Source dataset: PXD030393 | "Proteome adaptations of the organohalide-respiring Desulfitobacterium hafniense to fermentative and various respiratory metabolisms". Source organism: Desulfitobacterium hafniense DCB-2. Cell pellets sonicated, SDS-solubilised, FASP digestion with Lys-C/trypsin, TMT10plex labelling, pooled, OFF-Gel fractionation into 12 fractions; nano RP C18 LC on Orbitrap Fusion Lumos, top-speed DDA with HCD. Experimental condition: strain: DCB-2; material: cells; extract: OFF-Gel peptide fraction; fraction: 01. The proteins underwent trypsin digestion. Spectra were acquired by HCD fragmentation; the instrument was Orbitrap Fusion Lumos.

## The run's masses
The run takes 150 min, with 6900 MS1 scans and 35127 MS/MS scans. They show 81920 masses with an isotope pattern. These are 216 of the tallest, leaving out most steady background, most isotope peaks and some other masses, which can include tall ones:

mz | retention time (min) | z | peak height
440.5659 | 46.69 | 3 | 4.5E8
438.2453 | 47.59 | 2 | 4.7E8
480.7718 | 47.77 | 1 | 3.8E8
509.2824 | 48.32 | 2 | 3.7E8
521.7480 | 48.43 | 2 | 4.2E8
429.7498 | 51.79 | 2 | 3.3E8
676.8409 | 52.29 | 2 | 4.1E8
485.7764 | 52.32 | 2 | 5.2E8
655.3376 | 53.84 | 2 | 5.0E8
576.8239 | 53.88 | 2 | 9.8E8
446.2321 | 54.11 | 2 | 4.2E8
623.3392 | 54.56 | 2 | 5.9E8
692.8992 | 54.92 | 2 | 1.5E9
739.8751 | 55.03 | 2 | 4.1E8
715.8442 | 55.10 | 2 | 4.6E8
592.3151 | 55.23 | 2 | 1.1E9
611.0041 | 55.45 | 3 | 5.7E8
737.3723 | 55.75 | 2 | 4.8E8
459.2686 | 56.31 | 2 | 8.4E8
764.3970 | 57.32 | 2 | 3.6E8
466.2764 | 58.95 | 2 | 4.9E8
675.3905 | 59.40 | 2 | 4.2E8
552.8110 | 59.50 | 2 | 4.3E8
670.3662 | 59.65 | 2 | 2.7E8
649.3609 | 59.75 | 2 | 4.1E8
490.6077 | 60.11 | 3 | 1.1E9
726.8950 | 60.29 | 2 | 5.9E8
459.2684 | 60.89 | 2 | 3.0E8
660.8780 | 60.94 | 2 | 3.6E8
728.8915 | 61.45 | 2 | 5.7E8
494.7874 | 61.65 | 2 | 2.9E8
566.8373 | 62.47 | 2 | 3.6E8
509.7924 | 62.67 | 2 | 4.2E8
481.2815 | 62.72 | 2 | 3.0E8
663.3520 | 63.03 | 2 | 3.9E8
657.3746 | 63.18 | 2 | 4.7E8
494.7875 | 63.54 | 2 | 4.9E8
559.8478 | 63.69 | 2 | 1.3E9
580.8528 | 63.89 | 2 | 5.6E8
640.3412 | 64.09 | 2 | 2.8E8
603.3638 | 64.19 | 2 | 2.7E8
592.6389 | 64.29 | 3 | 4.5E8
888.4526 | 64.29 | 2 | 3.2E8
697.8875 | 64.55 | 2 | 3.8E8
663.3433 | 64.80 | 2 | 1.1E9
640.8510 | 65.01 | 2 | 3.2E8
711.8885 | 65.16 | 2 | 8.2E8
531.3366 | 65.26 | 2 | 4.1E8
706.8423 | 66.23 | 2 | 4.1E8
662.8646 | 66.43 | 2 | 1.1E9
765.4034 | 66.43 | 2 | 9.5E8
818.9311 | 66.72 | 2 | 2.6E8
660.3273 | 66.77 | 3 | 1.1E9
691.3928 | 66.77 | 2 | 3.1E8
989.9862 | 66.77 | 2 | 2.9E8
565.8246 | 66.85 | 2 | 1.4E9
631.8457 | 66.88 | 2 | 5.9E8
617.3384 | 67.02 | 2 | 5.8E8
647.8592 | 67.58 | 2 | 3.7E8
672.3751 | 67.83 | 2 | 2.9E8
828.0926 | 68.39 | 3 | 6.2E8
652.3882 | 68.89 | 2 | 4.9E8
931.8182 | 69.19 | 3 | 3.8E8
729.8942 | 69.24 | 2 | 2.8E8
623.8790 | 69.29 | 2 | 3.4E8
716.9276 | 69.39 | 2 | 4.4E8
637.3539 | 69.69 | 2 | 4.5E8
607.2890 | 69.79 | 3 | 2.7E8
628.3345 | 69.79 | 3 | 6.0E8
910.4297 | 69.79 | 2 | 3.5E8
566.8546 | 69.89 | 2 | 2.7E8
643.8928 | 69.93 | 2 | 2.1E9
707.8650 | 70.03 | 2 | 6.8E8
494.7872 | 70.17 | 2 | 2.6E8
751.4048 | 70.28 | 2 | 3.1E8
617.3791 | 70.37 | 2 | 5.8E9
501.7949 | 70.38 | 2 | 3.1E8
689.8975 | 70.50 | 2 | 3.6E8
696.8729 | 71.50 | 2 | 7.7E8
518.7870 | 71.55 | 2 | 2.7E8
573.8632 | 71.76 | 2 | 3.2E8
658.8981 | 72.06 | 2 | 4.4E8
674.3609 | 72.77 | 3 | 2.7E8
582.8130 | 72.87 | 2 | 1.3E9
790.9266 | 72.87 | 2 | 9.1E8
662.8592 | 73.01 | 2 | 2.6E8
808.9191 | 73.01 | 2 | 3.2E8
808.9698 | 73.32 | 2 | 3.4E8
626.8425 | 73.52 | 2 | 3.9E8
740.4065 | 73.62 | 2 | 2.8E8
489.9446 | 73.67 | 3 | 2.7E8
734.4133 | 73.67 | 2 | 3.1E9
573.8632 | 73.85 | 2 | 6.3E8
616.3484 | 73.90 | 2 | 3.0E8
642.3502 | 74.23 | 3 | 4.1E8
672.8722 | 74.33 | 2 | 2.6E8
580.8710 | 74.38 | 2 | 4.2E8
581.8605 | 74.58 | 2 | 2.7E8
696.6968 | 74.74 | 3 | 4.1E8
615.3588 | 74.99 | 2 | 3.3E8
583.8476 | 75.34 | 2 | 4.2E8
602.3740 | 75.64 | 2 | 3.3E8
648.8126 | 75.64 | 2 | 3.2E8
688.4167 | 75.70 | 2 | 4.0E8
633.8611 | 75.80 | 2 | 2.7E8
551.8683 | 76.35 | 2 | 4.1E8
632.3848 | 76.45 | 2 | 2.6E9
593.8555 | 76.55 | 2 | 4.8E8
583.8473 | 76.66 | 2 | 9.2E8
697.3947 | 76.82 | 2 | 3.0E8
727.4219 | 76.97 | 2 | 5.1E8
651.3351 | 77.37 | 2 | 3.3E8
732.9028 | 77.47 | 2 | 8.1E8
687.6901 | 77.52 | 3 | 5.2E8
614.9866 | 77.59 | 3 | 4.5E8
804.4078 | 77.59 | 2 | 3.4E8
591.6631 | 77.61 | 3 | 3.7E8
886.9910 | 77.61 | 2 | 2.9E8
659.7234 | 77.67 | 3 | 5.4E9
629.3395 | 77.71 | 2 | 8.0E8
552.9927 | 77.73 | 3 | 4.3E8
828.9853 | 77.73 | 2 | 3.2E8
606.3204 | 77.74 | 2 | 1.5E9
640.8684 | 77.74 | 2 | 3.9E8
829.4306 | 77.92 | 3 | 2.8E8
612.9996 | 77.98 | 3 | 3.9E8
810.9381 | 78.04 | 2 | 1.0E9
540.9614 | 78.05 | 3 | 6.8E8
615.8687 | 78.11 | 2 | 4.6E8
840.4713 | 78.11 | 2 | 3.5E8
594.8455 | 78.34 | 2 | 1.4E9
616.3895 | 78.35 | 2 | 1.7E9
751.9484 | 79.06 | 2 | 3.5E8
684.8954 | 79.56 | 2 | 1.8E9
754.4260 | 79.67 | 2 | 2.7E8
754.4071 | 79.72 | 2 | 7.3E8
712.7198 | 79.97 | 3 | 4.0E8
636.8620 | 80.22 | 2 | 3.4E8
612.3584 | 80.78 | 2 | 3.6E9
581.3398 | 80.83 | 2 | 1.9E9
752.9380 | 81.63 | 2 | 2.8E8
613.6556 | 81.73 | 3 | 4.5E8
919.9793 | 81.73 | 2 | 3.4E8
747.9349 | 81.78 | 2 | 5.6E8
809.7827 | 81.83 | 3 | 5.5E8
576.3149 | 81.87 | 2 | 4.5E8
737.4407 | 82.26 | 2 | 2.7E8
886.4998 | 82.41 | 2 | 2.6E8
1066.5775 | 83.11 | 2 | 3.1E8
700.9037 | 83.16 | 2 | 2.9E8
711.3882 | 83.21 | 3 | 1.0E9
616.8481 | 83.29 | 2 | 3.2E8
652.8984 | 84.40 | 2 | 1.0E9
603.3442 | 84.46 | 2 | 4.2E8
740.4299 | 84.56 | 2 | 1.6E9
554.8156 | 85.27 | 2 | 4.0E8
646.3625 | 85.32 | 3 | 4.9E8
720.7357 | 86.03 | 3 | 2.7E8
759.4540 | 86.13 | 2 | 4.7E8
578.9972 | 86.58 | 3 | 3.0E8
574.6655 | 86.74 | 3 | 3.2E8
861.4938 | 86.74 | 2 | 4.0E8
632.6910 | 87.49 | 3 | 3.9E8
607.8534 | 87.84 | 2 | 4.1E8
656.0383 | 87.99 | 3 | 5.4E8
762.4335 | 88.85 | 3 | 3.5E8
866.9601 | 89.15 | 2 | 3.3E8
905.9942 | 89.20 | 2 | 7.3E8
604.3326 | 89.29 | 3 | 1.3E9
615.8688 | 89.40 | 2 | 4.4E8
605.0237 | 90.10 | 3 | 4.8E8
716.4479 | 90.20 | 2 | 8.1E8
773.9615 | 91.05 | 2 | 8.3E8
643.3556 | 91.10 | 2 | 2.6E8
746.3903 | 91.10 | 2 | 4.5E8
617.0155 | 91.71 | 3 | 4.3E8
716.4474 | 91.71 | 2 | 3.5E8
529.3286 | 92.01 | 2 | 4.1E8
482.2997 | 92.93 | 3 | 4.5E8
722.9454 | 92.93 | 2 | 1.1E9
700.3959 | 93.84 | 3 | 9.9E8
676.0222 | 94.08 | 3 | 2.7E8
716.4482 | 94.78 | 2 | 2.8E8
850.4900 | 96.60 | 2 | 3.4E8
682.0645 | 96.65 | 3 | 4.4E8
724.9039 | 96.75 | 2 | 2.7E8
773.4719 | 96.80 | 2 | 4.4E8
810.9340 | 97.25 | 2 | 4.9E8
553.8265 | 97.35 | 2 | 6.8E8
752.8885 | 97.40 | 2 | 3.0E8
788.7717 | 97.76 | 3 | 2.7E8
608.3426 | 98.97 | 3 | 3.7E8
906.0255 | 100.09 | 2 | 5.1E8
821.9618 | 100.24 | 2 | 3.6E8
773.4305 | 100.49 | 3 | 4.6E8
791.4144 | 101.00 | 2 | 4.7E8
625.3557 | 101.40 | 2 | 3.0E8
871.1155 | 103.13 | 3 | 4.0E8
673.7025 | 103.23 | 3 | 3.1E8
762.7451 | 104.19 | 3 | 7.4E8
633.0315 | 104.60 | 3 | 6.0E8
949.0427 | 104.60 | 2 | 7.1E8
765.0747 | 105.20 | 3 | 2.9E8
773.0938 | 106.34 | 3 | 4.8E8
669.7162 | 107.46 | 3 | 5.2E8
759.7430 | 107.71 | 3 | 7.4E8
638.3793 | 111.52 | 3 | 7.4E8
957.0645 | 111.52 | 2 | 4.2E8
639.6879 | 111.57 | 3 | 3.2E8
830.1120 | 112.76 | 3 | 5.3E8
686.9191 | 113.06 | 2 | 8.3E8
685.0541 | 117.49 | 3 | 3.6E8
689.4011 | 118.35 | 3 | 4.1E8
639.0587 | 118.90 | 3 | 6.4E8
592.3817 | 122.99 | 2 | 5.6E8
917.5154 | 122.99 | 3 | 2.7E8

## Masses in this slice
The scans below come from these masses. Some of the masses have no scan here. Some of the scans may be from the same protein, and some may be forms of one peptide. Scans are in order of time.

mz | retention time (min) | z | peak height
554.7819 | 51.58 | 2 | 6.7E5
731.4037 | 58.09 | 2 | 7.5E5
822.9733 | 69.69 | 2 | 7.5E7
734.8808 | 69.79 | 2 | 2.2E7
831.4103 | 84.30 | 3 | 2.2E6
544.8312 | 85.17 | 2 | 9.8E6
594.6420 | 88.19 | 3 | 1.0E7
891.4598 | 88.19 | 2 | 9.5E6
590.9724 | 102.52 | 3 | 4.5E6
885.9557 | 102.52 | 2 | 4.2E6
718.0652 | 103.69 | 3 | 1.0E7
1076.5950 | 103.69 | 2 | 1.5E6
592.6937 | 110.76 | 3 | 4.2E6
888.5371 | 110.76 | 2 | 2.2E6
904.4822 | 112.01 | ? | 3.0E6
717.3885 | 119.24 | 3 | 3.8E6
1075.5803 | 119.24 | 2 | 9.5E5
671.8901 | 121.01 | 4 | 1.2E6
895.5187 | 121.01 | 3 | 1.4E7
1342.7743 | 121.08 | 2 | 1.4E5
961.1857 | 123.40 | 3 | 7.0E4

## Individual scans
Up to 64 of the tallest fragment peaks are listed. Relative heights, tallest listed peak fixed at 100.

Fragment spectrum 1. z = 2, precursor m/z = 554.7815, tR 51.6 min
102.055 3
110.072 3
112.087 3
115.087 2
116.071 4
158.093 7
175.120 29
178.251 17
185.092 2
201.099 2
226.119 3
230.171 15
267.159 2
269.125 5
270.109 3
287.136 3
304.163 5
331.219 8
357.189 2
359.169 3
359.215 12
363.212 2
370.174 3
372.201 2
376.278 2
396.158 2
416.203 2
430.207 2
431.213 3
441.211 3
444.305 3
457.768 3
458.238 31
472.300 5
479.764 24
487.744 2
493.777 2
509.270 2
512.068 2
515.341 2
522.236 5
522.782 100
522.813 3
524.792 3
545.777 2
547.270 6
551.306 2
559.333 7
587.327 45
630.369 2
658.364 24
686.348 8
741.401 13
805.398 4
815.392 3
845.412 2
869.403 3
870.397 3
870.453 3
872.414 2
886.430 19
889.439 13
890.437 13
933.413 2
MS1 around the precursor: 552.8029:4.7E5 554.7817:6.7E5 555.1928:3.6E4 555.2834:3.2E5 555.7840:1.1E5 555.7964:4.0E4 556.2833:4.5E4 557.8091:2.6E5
Putative peptide: (tmt)-ELDAM(ox)ER - 99%
From: Putative signal transduction protein with CBS and DRTGG domains (Dhaf_2409, B8FTK3)
Peak identities:
175.120	y1
304.163	y2
522.236	y4
359.215	b1
472.300	b2
587.327	b3
658.364	b4
805.398	b5
158.093	y1-NH3
287.136	y2-NH3
458.238	y4-CH4SO
686.348	y6-CH4SO
741.401	b5-CH4SO
331.219	a1
444.305	a2
559.333	a3
630.369	a4
522.782	prec-CH4SO++
545.777	prec-H2O++
102.055	imm(E)
112.087	imm(R-NH3)
230.171	intact tag

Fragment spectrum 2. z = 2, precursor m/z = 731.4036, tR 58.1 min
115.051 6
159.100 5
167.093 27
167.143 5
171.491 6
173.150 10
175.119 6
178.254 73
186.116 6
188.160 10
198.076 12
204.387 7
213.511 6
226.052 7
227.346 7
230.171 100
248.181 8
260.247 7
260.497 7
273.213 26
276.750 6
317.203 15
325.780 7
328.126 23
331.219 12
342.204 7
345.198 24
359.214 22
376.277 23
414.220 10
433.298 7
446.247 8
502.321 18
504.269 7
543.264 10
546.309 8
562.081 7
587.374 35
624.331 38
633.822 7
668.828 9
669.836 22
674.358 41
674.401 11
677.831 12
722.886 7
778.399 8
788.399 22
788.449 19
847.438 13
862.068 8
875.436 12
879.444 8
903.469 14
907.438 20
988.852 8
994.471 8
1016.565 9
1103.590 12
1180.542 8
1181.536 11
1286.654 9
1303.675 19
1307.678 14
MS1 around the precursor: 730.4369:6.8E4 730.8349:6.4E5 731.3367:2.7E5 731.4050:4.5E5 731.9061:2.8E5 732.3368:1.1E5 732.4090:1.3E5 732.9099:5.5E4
Putative peptide: (tmt)-ESLDNSPNK(tmt) - 99%
From: Putative signal transduction protein with CBS and DRTGG domains (Dhaf_2409, B8FTK3)
Peak identities:
376.277	y1
587.374	y3
674.401	y4
788.449	y5
903.469	y6
1016.565	y7
1103.590	y8
359.214	b1
446.247	b2
674.358	b4
788.399	b5
875.436	b6
331.219	a1
847.438	a6
722.886	prec-NH3++
230.171	intact tag

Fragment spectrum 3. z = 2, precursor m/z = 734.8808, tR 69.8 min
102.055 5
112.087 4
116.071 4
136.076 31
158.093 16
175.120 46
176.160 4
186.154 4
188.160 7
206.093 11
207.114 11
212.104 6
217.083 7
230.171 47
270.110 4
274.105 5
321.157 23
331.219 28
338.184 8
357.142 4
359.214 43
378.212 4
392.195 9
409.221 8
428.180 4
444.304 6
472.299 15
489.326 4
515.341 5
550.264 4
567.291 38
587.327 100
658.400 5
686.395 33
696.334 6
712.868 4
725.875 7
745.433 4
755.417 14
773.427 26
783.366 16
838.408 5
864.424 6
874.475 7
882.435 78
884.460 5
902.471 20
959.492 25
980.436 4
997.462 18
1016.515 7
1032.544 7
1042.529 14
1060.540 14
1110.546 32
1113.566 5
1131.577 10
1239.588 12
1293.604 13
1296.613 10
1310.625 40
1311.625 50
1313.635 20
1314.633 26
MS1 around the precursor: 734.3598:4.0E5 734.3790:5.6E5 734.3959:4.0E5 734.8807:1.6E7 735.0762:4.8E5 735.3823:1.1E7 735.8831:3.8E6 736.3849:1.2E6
Putative peptide: (tmt)-ELDVSEGTAYR - 99%
From: Putative signal transduction protein with CBS and DRTGG domains (Dhaf_2409, B8FTK3)
Peak identities:
175.120	y1
338.184	y2
409.221	y3
567.291	y5
696.334	y6
783.366	y7
882.435	y8
997.462	y9
1110.546	y10
359.214	b1
472.299	b2
587.327	b3
686.395	b4
773.427	b5
902.471	b6
959.492	b7
1060.540	b8
1131.577	b9
158.093	y1-NH3
321.157	y2-NH3
392.195	y3-NH3
550.264	y5-NH3
864.424	y8-H2O
980.436	y9-NH3
755.417	b5-H2O
884.460	b6-H2O
1042.529	b8-H2O
1113.566	b9-H2O
331.219	a1
444.304	a2
658.400	a4
745.433	a5
874.475	a6
1032.544	a8
725.875	prec-H2O++
217.083	int(SE)
274.105	int(SEG)
102.055	imm(E)
112.087	imm(R-NH3)
136.076	imm(Y)
230.171	intact tag

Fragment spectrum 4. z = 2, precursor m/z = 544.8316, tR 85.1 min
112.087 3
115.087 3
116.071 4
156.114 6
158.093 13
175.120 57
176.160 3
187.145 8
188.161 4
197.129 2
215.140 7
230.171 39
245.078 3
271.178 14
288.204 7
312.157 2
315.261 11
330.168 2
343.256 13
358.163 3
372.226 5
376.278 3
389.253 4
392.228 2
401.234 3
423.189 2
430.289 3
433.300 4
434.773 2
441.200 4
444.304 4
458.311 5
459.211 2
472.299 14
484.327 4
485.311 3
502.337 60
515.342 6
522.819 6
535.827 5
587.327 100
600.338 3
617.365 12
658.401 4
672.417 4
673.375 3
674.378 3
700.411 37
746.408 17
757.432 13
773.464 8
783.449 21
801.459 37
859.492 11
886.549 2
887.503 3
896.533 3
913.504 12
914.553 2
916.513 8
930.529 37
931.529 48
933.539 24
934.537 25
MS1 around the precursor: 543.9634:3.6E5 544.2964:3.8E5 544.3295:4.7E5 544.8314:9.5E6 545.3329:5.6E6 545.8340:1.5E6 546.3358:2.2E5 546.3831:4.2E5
Putative peptide: (tmt)-IEDLTLR - 99%
From: Putative signal transduction protein with CBS and DRTGG domains (Dhaf_2409, B8FTK3)
Peak identities:
175.120	y1
288.204	y2
389.253	y3
502.337	y4
617.365	y5
746.408	y6
343.256	b1
472.299	b2
587.327	b3
700.411	b4
801.459	b5
914.553	b6
158.093	y1-NH3
271.178	y2-NH3
372.226	y3-NH3
484.327	y4-H2O
485.311	y4-NH3
600.338	y5-NH3
783.449	b5-H2O
896.533	b6-H2O
315.261	a1
444.304	a2
672.417	a4
773.464	a5
886.549	a6
535.827	prec-H2O++
187.145	int(LT-CO)
197.129	int(LT-H2O)
215.140	int(LT)
245.078	int(ED)
312.157	int(DLT-H2O)
330.168	int(DLT)
358.163	int(EDL)
459.211	int(EDLT)
112.087	imm(R-NH3)
230.171	intact tag

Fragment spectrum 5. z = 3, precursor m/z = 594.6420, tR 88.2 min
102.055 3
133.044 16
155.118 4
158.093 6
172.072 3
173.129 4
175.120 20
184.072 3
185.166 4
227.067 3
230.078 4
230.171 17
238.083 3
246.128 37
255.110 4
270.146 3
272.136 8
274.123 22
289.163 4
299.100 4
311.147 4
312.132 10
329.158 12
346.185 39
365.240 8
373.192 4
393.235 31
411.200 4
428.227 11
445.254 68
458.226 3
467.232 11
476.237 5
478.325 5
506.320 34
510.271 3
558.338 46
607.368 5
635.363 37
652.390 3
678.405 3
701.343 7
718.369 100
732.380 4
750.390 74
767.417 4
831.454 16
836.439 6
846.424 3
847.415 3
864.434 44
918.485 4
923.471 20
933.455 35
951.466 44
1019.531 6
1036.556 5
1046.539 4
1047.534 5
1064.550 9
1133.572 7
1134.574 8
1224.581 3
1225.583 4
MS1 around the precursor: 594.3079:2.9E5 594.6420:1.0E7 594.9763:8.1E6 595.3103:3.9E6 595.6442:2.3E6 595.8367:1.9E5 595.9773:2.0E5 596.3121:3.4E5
Putative peptide: (tmt)-YLEDNSLC(cam)IVGNR - 99%
From: Putative signal transduction protein with CBS and DRTGG domains (Dhaf_2409, B8FTK3)
Peak identities:
175.120	y1
289.163	y2
346.185	y3
445.254	y4
558.338	y5
718.369	y6
831.454	y7
918.485	y8
393.235	b1
506.320	b2
635.363	b3
750.390	b4
864.434	b5
951.466	b6
1064.550	b7
1224.581	b8
158.093	y1-NH3
272.136	y2-NH3
329.158	y3-NH3
428.227	y4-NH3
701.343	y6-NH3
732.380	b4-H2O
846.424	b5-H2O
847.415	b5-NH3
933.455	b6-H2O
1046.539	b7-H2O
365.240	a1
478.325	a2
607.368	a3
836.439	a5
923.471	a6
1036.556	a7
172.072	int(GN)
230.078	int(DN)
246.128	int(LC(cam)-CO)
274.123	int(LC(cam))
373.192	int(C(cam)IV)
102.055	imm(E)
133.044	imm(C(cam))
230.171	intact tag
1047.534	b7-H2O isotope
1225.583	b8 isotope

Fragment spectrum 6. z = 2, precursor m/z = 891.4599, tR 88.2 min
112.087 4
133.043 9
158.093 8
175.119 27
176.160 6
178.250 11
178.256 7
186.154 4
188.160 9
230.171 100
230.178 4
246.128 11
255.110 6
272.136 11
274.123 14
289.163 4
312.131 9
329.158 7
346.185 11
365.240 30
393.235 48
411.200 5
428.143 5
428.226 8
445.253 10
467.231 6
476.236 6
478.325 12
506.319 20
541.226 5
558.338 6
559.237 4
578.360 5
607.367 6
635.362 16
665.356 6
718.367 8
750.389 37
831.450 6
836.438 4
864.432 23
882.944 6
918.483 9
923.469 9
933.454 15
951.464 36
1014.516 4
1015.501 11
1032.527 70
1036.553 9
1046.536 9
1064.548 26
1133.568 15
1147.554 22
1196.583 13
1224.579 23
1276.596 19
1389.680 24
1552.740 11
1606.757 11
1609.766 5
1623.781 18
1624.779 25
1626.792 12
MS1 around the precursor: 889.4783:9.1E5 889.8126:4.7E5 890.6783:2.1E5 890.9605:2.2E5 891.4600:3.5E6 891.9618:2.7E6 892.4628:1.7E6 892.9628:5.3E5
Same neutral mass as scan 5, at another charge and at about the same time. Recurring here: scan 5's y1, y2, y3, y4, y5, y6, y7 and y8.
Putative peptide: (tmt)-YLEDNSLC(cam)IVGNR - 99%
From: Putative signal transduction protein with CBS and DRTGG domains (Dhaf_2409, B8FTK3)
Peak identities:
175.119	y1
289.163	y2
346.185	y3
445.253	y4
558.338	y5
718.367	y6
831.450	y7
918.483	y8
1032.527	y9
1147.554	y10
1276.596	y11
1389.680	y12
393.235	b1
506.319	b2
635.362	b3
750.389	b4
864.432	b5
951.464	b6
1064.548	b7
1224.579	b8
158.093	y1-NH3
272.136	y2-NH3
329.158	y3-NH3
428.226	y4-NH3
1014.516	y9-H2O
1015.501	y9-NH3
933.454	b6-H2O
1046.536	b7-H2O
365.240	a1
478.325	a2
607.367	a3
836.438	a5
923.469	a6
1036.553	a7
1196.583	a8
882.944	prec-NH3++
246.128	int(LC(cam)-CO)
274.123	int(LC(cam))
112.087	imm(R-NH3)
133.043	imm(C(cam))
230.171	intact tag

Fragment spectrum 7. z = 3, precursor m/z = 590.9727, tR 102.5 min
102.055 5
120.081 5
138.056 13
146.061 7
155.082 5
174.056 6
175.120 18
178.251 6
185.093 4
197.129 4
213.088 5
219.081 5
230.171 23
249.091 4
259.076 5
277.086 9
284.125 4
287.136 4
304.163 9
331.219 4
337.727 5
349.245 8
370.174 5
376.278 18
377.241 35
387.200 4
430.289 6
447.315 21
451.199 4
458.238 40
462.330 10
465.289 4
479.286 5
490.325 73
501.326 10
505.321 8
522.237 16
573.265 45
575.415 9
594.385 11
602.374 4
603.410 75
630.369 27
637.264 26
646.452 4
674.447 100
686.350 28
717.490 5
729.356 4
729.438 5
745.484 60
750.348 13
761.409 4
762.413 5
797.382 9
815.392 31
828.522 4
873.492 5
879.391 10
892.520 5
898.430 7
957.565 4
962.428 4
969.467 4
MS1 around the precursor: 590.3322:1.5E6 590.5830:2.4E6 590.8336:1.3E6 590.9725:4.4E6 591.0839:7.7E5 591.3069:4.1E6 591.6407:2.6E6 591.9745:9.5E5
Relative to scan 1, this peptide measures about 662.35 Da heavier. The peaks in common include that scan's y1, y2 and y4.
Putative peptide: (tmt)-FLIAAM(ox)ELDAM(ox)ER - 99%
From: Putative signal transduction protein with CBS and DRTGG domains (Dhaf_2409, B8FTK3)
Peak identities:
175.120	y1
304.163	y2
451.199	y3
522.237	y4
637.264	y5
750.348	y6
879.391	y7
377.241	b1
490.325	b2
603.410	b3
674.447	b4
745.484	b5
892.520	b6
287.136	y2-NH3
387.200	y3-CH4SO
458.238	y4-CH4SO
573.265	y5-CH4SO
686.350	y6-CH4SO
815.392	y7-CH4SO
962.428	y8-CH4SO
828.522	b6-CH4SO
957.565	b7-CH4SO
349.245	a1
462.330	a2
575.415	a3
646.452	a4
717.490	a5
219.081	int(AM(ox))
249.091	int(M(ox)E-CO)
259.076	int(M(ox)E-H2O)
277.086	int(M(ox)E)
102.055	imm(E)
120.081	imm(F)
230.171	intact tag

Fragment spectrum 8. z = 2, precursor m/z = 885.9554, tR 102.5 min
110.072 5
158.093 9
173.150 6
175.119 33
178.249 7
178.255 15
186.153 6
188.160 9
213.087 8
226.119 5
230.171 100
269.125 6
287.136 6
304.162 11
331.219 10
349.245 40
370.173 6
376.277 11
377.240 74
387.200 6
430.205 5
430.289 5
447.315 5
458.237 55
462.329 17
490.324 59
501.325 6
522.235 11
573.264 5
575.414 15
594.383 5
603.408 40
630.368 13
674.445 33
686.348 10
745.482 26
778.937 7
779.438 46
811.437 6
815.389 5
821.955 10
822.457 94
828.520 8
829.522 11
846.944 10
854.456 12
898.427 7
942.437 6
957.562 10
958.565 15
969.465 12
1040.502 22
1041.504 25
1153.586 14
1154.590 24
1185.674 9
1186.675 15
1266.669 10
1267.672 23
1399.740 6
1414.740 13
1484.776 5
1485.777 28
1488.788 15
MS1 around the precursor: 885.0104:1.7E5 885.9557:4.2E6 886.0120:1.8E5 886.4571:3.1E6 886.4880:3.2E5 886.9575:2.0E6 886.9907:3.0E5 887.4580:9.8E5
Same neutral mass as scan 7, at another charge and at about the same time. Shared peaks include scan 7's b1, b2, b3, b4, b5, y1, y2 and y4.
Putative peptide: (tmt)-FLIAAM(ox)ELDAM(ox)ER - 99%
From: Putative signal transduction protein with CBS and DRTGG domains (Dhaf_2409, B8FTK3)
Peak identities:
175.119	y1
304.162	y2
522.235	y4
377.240	b1
490.324	b2
603.408	b3
674.445	b4
745.482	b5
158.093	y1-NH3
287.136	y2-NH3
387.200	y3-CH4SO
458.237	y4-CH4SO
573.264	y5-CH4SO
686.348	y6-CH4SO
815.389	y7-CH4SO
828.520	b6-CH4SO
957.562	b7-CH4SO
1185.674	b9-CH4SO
349.245	a1
462.329	a2
575.414	a3
230.171	intact tag

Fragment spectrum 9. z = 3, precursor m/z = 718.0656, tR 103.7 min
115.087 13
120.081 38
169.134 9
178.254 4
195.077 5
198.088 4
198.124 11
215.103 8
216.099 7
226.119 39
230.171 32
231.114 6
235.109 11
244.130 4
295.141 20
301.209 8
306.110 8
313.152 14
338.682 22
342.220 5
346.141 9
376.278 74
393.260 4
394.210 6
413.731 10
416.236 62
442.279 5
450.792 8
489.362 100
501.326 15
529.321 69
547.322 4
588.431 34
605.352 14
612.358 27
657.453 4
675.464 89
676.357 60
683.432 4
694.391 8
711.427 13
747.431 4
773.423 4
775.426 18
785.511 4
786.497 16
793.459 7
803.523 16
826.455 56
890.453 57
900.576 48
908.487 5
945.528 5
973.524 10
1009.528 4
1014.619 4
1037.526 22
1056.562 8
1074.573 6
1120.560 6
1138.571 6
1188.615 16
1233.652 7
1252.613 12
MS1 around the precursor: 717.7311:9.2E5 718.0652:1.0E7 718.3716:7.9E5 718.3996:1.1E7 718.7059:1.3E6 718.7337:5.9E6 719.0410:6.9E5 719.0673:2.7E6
Putative peptide: (tmt)-ADIM(ox)VDFTNPQSVLK(tmt) - 99%
From: 4-hydroxy-tetrahydrodipicolinate reductase (dapB, B8FQZ3)
Peak identities:
376.278	y1
489.362	y2
588.431	y3
675.464	y4
803.523	y5
900.576	y6
450.792	y6++
1014.619	y7
301.209	b1
416.236	b2
529.321	b3
676.357	b4
775.426	b5
890.453	b6
1037.526	b7
1138.571	b8
1252.613	b9
657.453	y4-H2O
785.511	y5-H2O
786.497	y5-NH3
393.260	y5-H2O++
442.279	y6-NH3++
612.358	b4-CH4SO
711.427	b5-CH4SO
826.455	b6-CH4SO
973.524	b7-CH4SO
1074.573	b8-CH4SO
1120.560	b8-H2O
1188.615	b9-CH4SO
501.326	a3
747.431	a5
1009.528	a7
198.088	int(TN-H2O)
198.124	int(PQ-CO)
215.103	int(VD)
216.099	int(TN)
226.119	int(PQ)
295.141	int(TNP-H2O)
313.152	int(TNP)
120.081	imm(F)
230.171	intact tag

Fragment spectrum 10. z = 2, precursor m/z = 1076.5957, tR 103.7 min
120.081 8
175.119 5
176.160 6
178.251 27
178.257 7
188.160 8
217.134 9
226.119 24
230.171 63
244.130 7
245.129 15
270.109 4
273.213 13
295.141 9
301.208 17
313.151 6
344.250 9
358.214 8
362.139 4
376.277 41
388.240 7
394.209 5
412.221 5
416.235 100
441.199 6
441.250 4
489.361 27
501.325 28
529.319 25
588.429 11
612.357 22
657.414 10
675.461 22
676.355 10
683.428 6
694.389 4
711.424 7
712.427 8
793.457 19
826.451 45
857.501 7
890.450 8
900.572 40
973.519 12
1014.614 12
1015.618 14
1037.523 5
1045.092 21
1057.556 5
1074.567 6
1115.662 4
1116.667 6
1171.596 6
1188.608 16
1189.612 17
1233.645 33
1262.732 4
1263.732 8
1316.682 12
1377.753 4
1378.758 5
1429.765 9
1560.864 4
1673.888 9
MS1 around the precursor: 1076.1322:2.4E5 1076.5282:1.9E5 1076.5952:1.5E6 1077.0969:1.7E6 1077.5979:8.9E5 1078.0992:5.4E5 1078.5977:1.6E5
The same neutral mass as scan 9, in a different charge state and at about the same time. The peaks in common include scan 9's b6, b7, y1, y2, y3, y4, y6 and y7.
Putative peptide: (tmt)-ADIM(ox)VDFTNPQSVLK(tmt) - 99%
From: 4-hydroxy-tetrahydrodipicolinate reductase (dapB, B8FQZ3)
Peak identities:
376.277	y1
489.361	y2
588.429	y3
675.461	y4
900.572	y6
1014.614	y7
1115.662	y8
1262.732	y9
1377.753	y10
301.208	b1
416.235	b2
529.319	b3
676.355	b4
890.450	b6
1037.523	b7
612.357	b4-CH4SO
711.424	b5-CH4SO
826.451	b6-CH4SO
973.519	b7-CH4SO
1074.567	b8-CH4SO
1188.608	b9-CH4SO
273.213	a1
388.240	a2
501.325	a3
226.119	int(PQ)
295.141	int(TNP-H2O)
313.151	int(TNP)
362.139	int(M(ox)VD)
412.221	int(PQSV)
120.081	imm(F)
230.171	intact tag
1015.618	y7 isotope
1116.667	y8 isotope
1189.612	b9-CH4SO isotope
1378.758	y10 isotope

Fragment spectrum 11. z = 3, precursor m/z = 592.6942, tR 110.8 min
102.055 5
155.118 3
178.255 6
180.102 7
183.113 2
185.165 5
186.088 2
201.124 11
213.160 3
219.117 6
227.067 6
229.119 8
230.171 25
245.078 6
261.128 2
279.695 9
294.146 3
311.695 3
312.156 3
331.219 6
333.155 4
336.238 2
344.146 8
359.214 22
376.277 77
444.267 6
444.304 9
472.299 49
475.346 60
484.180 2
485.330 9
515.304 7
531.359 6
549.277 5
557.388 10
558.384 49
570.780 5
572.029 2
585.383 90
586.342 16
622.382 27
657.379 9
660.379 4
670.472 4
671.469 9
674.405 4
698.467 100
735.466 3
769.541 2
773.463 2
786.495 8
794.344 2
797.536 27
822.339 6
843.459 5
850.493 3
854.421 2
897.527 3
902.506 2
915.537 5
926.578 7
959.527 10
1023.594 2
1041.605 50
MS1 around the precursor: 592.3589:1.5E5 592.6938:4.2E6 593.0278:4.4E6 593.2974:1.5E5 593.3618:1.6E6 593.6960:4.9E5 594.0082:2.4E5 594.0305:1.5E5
Putative peptide: (tmt)-ELILVEDIM(ox)VK(tmt) - 99%
From: Putative signal transduction protein with CBS and DRTGG domains (Dhaf_2409, B8FTK3)
Peak identities:
376.277	y1
475.346	y2
622.382	y3
311.695	y3++
735.466	y4
850.493	y5
359.214	b1
472.299	b2
585.383	b3
698.467	b4
797.536	b5
926.578	b6
1041.605	b7
558.384	y3-CH4SO
279.695	y3-CH4SO++
671.469	y4-CH4SO
786.495	y5-CH4SO
915.537	y6-CH4SO
1023.594	b7-H2O
331.219	a1
444.304	a2
557.388	a3
670.472	a4
769.541	a5
185.165	int(LV-CO)
201.124	int(VE-CO)
213.160	int(LV)
227.067	int(ED-H2O)
229.119	int(VE)
245.078	int(ED)
261.128	int(IM(ox))
344.146	int(VED)
102.055	imm(E)
230.171	intact tag

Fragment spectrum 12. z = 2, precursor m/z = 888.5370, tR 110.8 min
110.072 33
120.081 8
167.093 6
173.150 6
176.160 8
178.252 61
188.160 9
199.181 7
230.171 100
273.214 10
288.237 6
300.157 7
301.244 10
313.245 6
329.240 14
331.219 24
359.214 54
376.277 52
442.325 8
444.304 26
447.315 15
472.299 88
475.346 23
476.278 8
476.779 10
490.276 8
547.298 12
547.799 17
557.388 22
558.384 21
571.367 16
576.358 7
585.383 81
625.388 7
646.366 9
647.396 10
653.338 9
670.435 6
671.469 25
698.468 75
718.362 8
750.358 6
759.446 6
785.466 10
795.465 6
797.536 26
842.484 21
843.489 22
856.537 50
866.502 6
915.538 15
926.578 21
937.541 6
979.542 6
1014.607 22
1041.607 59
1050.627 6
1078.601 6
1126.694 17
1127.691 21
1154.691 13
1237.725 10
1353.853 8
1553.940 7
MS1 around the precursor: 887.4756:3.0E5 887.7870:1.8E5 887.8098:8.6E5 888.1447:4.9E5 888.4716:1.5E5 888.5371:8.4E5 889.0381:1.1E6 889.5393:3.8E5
Same neutral mass as scan 11, at another charge and at about the same time. Recurring here: scan 11's b2, b3, b4, b5, b6, b7, y1 and y2.
Putative peptide: (tmt)-ELILVEDIM(ox)VK(tmt) - 99%
From: Putative signal transduction protein with CBS and DRTGG domains (Dhaf_2409, B8FTK3)
Peak identities:
376.277	y1
475.346	y2
979.542	y6
490.276	y6++
1078.601	y7
359.214	b1
472.299	b2
585.383	b3
698.468	b4
797.536	b5
926.578	b6
1041.607	b7
1154.691	b8
558.384	y3-CH4SO
671.469	y4-CH4SO
915.538	y6-CH4SO
1014.607	y7-CH4SO
1127.691	y8-CH4SO
1353.853	y10-CH4SO
1237.725	b9-CH4SO
331.219	a1
444.304	a2
557.388	a3
1126.694	a8
856.537	prec-CH4SO++
230.171	intact tag

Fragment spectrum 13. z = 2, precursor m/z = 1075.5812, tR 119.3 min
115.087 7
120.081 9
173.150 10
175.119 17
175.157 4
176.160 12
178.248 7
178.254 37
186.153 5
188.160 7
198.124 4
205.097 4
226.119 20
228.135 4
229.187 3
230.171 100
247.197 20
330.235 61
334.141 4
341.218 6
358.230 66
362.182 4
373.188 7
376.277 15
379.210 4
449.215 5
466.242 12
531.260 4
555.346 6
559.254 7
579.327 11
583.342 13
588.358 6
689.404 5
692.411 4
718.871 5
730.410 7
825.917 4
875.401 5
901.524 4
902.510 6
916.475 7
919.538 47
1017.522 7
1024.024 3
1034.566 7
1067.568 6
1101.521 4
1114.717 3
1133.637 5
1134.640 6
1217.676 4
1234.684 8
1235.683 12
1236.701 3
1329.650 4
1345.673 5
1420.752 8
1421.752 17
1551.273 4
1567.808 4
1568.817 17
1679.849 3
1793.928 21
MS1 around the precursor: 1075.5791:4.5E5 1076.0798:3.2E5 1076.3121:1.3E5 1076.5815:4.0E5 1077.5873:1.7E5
Putative peptide: (tmt)-QPQFGETVDNLILSGFR - 99%
From: Putative signal transduction protein with CBS and DRTGG domains (Dhaf_2409, B8FTK3)
Peak identities:
175.119	y1
379.210	y3
466.242	y4
579.327	y5
692.411	y6
919.538	y8
1034.566	y9
1133.637	y10
1234.684	y11
1420.752	y13
1567.808	y14
358.230	b1
583.342	b3
730.410	b4
916.475	b6
1017.522	b7
1345.673	b10
362.182	y3-NH3
449.215	y4-NH3
901.524	y8-H2O
902.510	y8-NH3
330.235	a1
555.346	a3
198.124	int(PQ-CO)
205.097	int(FG)
226.119	int(PQ)
228.135	int(NL)
334.141	int(FGE)
341.218	int(NLI)
373.188	int(PQF)
559.254	int(PQFGE)
120.081	imm(F)
230.171	intact tag
1134.640	y10 isotope

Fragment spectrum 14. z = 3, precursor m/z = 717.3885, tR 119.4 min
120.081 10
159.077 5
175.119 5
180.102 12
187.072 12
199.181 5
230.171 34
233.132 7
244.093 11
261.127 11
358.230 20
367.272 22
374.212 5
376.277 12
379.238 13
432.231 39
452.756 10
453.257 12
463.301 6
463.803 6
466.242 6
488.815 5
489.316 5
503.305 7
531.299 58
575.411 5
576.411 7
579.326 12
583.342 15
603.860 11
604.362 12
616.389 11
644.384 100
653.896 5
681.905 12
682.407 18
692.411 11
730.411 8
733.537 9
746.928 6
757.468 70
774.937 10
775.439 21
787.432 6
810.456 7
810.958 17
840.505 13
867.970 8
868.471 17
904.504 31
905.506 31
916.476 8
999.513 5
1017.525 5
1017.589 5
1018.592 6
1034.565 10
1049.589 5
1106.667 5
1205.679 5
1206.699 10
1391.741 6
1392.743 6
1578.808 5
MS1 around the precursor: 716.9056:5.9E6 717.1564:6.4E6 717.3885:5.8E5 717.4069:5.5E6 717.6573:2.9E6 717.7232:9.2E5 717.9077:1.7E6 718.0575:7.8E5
Same neutral mass as scan 13, at another charge and at about the same time. Shared peaks include scan 13's b4, b6, b7, y1, y4, y5, y6 and y9.
Putative peptide: (tmt)-QPQFGETVDNLILSGFR - 90%
From: Putative signal transduction protein with CBS and DRTGG domains (Dhaf_2409, B8FTK3)
Peak identities:
175.119	y1
466.242	y4
579.326	y5
692.411	y6
1034.565	y9
358.230	b1
583.342	b3
730.411	b4
787.432	b5
916.476	b6
1017.525	b7
999.513	b7-H2O
120.081	imm(F)
230.171	intact tag
Further peaks fit a co-eluting peptide: (tmt)-SDVILM(ox)LLDAGEGVTEQDK(tmt)K(tmt) (4+), giving y1 376.277, b2 432.231, b3 531.299, b4 644.384, y2 733.537, b5 757.468, b6 904.504, b7 1017.589

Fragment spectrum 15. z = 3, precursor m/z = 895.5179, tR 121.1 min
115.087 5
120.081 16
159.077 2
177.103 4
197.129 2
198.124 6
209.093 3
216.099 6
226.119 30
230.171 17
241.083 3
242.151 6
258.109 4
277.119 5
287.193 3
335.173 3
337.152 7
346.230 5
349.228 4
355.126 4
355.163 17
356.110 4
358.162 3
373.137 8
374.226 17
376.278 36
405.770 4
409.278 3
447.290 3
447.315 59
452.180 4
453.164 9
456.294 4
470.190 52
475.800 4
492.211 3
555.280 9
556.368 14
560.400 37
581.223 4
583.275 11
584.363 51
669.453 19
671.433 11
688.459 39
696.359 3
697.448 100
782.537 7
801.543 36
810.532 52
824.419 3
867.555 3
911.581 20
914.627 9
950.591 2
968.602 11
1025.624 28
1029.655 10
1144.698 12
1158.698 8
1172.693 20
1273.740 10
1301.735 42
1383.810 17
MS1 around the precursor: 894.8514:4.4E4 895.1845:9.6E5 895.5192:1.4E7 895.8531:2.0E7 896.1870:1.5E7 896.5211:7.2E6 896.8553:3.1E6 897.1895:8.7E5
Putative peptide: (tmt)-GSPLLITGGFEPQEDIIQLAK(tmt) - 99%
From: Putative signal transduction protein with CBS and DRTGG domains (Dhaf_2409, B8FTK3)
Peak identities:
376.278	y1
447.315	y2
560.400	y3
688.459	y4
801.543	y5
914.627	y6
1029.655	y7
1158.698	y8
1383.810	y10
287.193	b1
374.226	b2
584.363	b4
697.448	b5
810.532	b6
911.581	b7
968.602	b8
1025.624	b9
1172.693	b10
1301.735	b11
671.433	y4-NH3
950.591	b8-H2O
346.230	a2
556.368	a4
669.453	a5
782.537	a6
1144.698	a10
1273.740	a11
159.077	int(TG)
198.124	int(PQ-CO)
216.099	int(TGG)
226.119	int(PQ)
242.151	int(IQ)
258.109	int(QE)
277.119	int(FE)
337.152	int(EPQ-H2O)
355.126	int(QED-H2O)
355.163	int(EPQ)
358.162	int(EDI)
373.137	int(QED)
470.190	int(PQED)
583.275	int(PQEDI)
696.359	int(PQEDII)
120.081	imm(F)
230.171	intact tag

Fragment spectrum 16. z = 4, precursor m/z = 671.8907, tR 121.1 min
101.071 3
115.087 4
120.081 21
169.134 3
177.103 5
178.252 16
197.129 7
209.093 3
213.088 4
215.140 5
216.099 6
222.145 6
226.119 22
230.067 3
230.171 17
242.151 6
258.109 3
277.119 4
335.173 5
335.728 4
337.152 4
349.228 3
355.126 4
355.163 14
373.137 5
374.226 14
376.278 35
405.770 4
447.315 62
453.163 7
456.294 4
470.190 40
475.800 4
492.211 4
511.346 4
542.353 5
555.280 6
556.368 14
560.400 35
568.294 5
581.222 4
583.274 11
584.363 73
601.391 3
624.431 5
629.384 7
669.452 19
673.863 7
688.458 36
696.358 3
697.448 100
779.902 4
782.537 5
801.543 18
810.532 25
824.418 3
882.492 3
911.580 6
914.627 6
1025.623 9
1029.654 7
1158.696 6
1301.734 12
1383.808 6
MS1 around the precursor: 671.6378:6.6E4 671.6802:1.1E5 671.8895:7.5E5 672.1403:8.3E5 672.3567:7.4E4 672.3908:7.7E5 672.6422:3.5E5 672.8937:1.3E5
The same neutral mass as scan 15, at another charge and at about the same time. The peaks in common include that scan's y2, y3, y4, y5, y6, y7, y8 and y10.
Putative peptide: (tmt)-GSPLLITGGFEPQEDIIQLAK(tmt) - 99%
From: Putative signal transduction protein with CBS and DRTGG domains (Dhaf_2409, B8FTK3)
Peak identities:
376.278	y1
447.315	y2
560.400	y3
688.458	y4
801.543	y5
914.627	y6
1029.654	y7
1158.696	y8
1383.808	y10
374.226	b2
584.363	b4
697.448	b5
810.532	b6
911.580	b7
1025.623	b9
1301.734	b11
556.368	a4
669.452	a5
782.537	a6
197.129	int(IT-H2O)
215.140	int(IT)
216.099	int(TGG)
226.119	int(PQ)
242.151	int(IQ)
258.109	int(QE)
277.119	int(FE)
337.152	int(EPQ-H2O)
355.126	int(QED-H2O)
355.163	int(EPQ)
373.137	int(QED)
470.190	int(PQED)
583.274	int(PQEDI)
696.358	int(PQEDII)
101.071	imm(Q)
120.081	imm(F)
230.171	intact tag

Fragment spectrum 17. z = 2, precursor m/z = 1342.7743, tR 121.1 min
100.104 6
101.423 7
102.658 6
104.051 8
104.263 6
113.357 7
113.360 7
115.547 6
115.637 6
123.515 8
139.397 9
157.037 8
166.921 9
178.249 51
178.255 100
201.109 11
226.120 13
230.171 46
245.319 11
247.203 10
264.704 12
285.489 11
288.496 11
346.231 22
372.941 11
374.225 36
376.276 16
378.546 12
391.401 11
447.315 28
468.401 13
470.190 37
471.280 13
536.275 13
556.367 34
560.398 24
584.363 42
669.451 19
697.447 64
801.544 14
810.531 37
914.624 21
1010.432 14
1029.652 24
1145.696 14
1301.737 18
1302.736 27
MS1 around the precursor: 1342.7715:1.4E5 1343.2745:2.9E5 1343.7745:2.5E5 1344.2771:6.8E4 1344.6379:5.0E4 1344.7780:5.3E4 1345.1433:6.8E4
Same neutral mass as scan 16, in a different charge state and at about the same time. Recurring here: that scan's b6, b11, y1, y2, y3, y5, y6 and y7.
Putative peptide: (tmt)-GSPLLITGGFEPQEDIIQLAK(tmt) - 99%
From: Putative signal transduction protein with CBS and DRTGG domains (Dhaf_2409, B8FTK3)
Peak identities:
376.276	y1
447.315	y2
560.398	y3
801.544	y5
914.624	y6
1029.652	y7
374.225	b2
471.280	b3
584.363	b4
697.447	b5
810.531	b6
1301.737	b11
346.231	a2
556.367	a4
669.451	a5
470.190	int(PQED)
230.171	intact tag
1302.736	b11 isotope

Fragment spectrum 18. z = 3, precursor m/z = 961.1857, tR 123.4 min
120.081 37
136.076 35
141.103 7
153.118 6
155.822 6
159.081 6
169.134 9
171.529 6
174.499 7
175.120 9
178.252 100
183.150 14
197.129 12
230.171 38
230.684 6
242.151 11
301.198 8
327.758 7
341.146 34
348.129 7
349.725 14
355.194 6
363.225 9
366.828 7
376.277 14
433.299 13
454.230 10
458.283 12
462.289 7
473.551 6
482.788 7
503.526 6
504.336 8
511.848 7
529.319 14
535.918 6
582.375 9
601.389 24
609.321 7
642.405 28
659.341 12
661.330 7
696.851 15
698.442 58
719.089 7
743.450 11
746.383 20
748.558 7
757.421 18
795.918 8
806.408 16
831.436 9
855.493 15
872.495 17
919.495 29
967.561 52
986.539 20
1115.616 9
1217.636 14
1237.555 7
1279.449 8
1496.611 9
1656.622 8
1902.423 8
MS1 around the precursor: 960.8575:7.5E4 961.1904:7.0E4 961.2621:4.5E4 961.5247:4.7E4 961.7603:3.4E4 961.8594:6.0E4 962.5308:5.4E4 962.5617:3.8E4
Putative peptide: (tmt)-LDAITENFTFYQLQPIPVGTEVR selected as M+1 - 85%
From: Putative signal transduction protein with CBS and DRTGG domains (Dhaf_2409, B8FTK3)
Peak identities:
175.120	y1
757.421	y7
967.561	y9
458.283	b2
529.319	b3
642.405	b4
743.450	b5
872.495	b6
986.539	b7
1217.636	b9-NH3
120.081	imm(F)
136.076	imm(Y)
230.171	intact tag

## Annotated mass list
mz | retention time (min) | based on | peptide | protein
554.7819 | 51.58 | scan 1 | (tmt)-ELDAM(ox)ER | Putative signal transduction protein with CBS and DRTGG domains (B8FTK3)
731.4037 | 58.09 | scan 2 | (tmt)-ESLDNSPNK(tmt) | Putative signal transduction protein with CBS and DRTGG domains (B8FTK3)
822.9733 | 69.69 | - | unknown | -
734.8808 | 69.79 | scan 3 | (tmt)-ELDVSEGTAYR | Putative signal transduction protein with CBS and DRTGG domains (B8FTK3)
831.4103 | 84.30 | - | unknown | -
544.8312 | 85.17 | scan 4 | (tmt)-IEDLTLR | Putative signal transduction protein with CBS and DRTGG domains (B8FTK3)
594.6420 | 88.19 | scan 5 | (tmt)-YLEDNSLC(cam)IVGNR | Putative signal transduction protein with CBS and DRTGG domains (B8FTK3)
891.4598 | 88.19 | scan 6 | (tmt)-YLEDNSLC(cam)IVGNR | Putative signal transduction protein with CBS and DRTGG domains (B8FTK3)
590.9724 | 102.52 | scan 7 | (tmt)-FLIAAM(ox)ELDAM(ox)ER | Putative signal transduction protein with CBS and DRTGG domains (B8FTK3)
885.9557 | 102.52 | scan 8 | (tmt)-FLIAAM(ox)ELDAM(ox)ER | Putative signal transduction protein with CBS and DRTGG domains (B8FTK3)
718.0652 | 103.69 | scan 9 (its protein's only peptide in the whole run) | (tmt)-ADIM(ox)VDFTNPQSVLK(tmt) | dapB (rests on one peptide)
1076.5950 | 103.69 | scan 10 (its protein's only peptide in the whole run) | (tmt)-ADIM(ox)VDFTNPQSVLK(tmt) | dapB (rests on one peptide)
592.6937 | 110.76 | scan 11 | (tmt)-ELILVEDIM(ox)VK(tmt) | Putative signal transduction protein with CBS and DRTGG domains (B8FTK3)
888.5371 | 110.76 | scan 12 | (tmt)-ELILVEDIM(ox)VK(tmt) | Putative signal transduction protein with CBS and DRTGG domains (B8FTK3)
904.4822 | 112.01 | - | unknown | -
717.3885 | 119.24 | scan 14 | (tmt)-QPQFGETVDNLILSGFR | Putative signal transduction protein with CBS and DRTGG domains (B8FTK3)
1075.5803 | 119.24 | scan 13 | (tmt)-QPQFGETVDNLILSGFR | Putative signal transduction protein with CBS and DRTGG domains (B8FTK3)
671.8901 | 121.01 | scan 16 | (tmt)-GSPLLITGGFEPQEDIIQLAK(tmt) | Putative signal transduction protein with CBS and DRTGG domains (B8FTK3)
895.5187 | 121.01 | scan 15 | (tmt)-GSPLLITGGFEPQEDIIQLAK(tmt) | Putative signal transduction protein with CBS and DRTGG domains (B8FTK3)
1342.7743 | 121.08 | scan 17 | (tmt)-GSPLLITGGFEPQEDIIQLAK(tmt) | Putative signal transduction protein with CBS and DRTGG domains (B8FTK3)
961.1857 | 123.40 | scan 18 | (tmt)-LDAITENFTFYQLQPIPVGTEVR selected as M+1 | Putative signal transduction protein with CBS and DRTGG domains (B8FTK3)

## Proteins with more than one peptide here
- Scans 1, 2, 3, 4, 5, 6, 7, 8, 11, 12, 13, 14, 15, 16, 17 and 18: 10 peptides of Putative signal transduction protein with CBS and DRTGG domains (Dhaf_2409, B8FTK3). These scans cover residues 30-40, 70-76, 91-125, 136-156, 188-198, 310-326 and 374-396 of its 437 residues.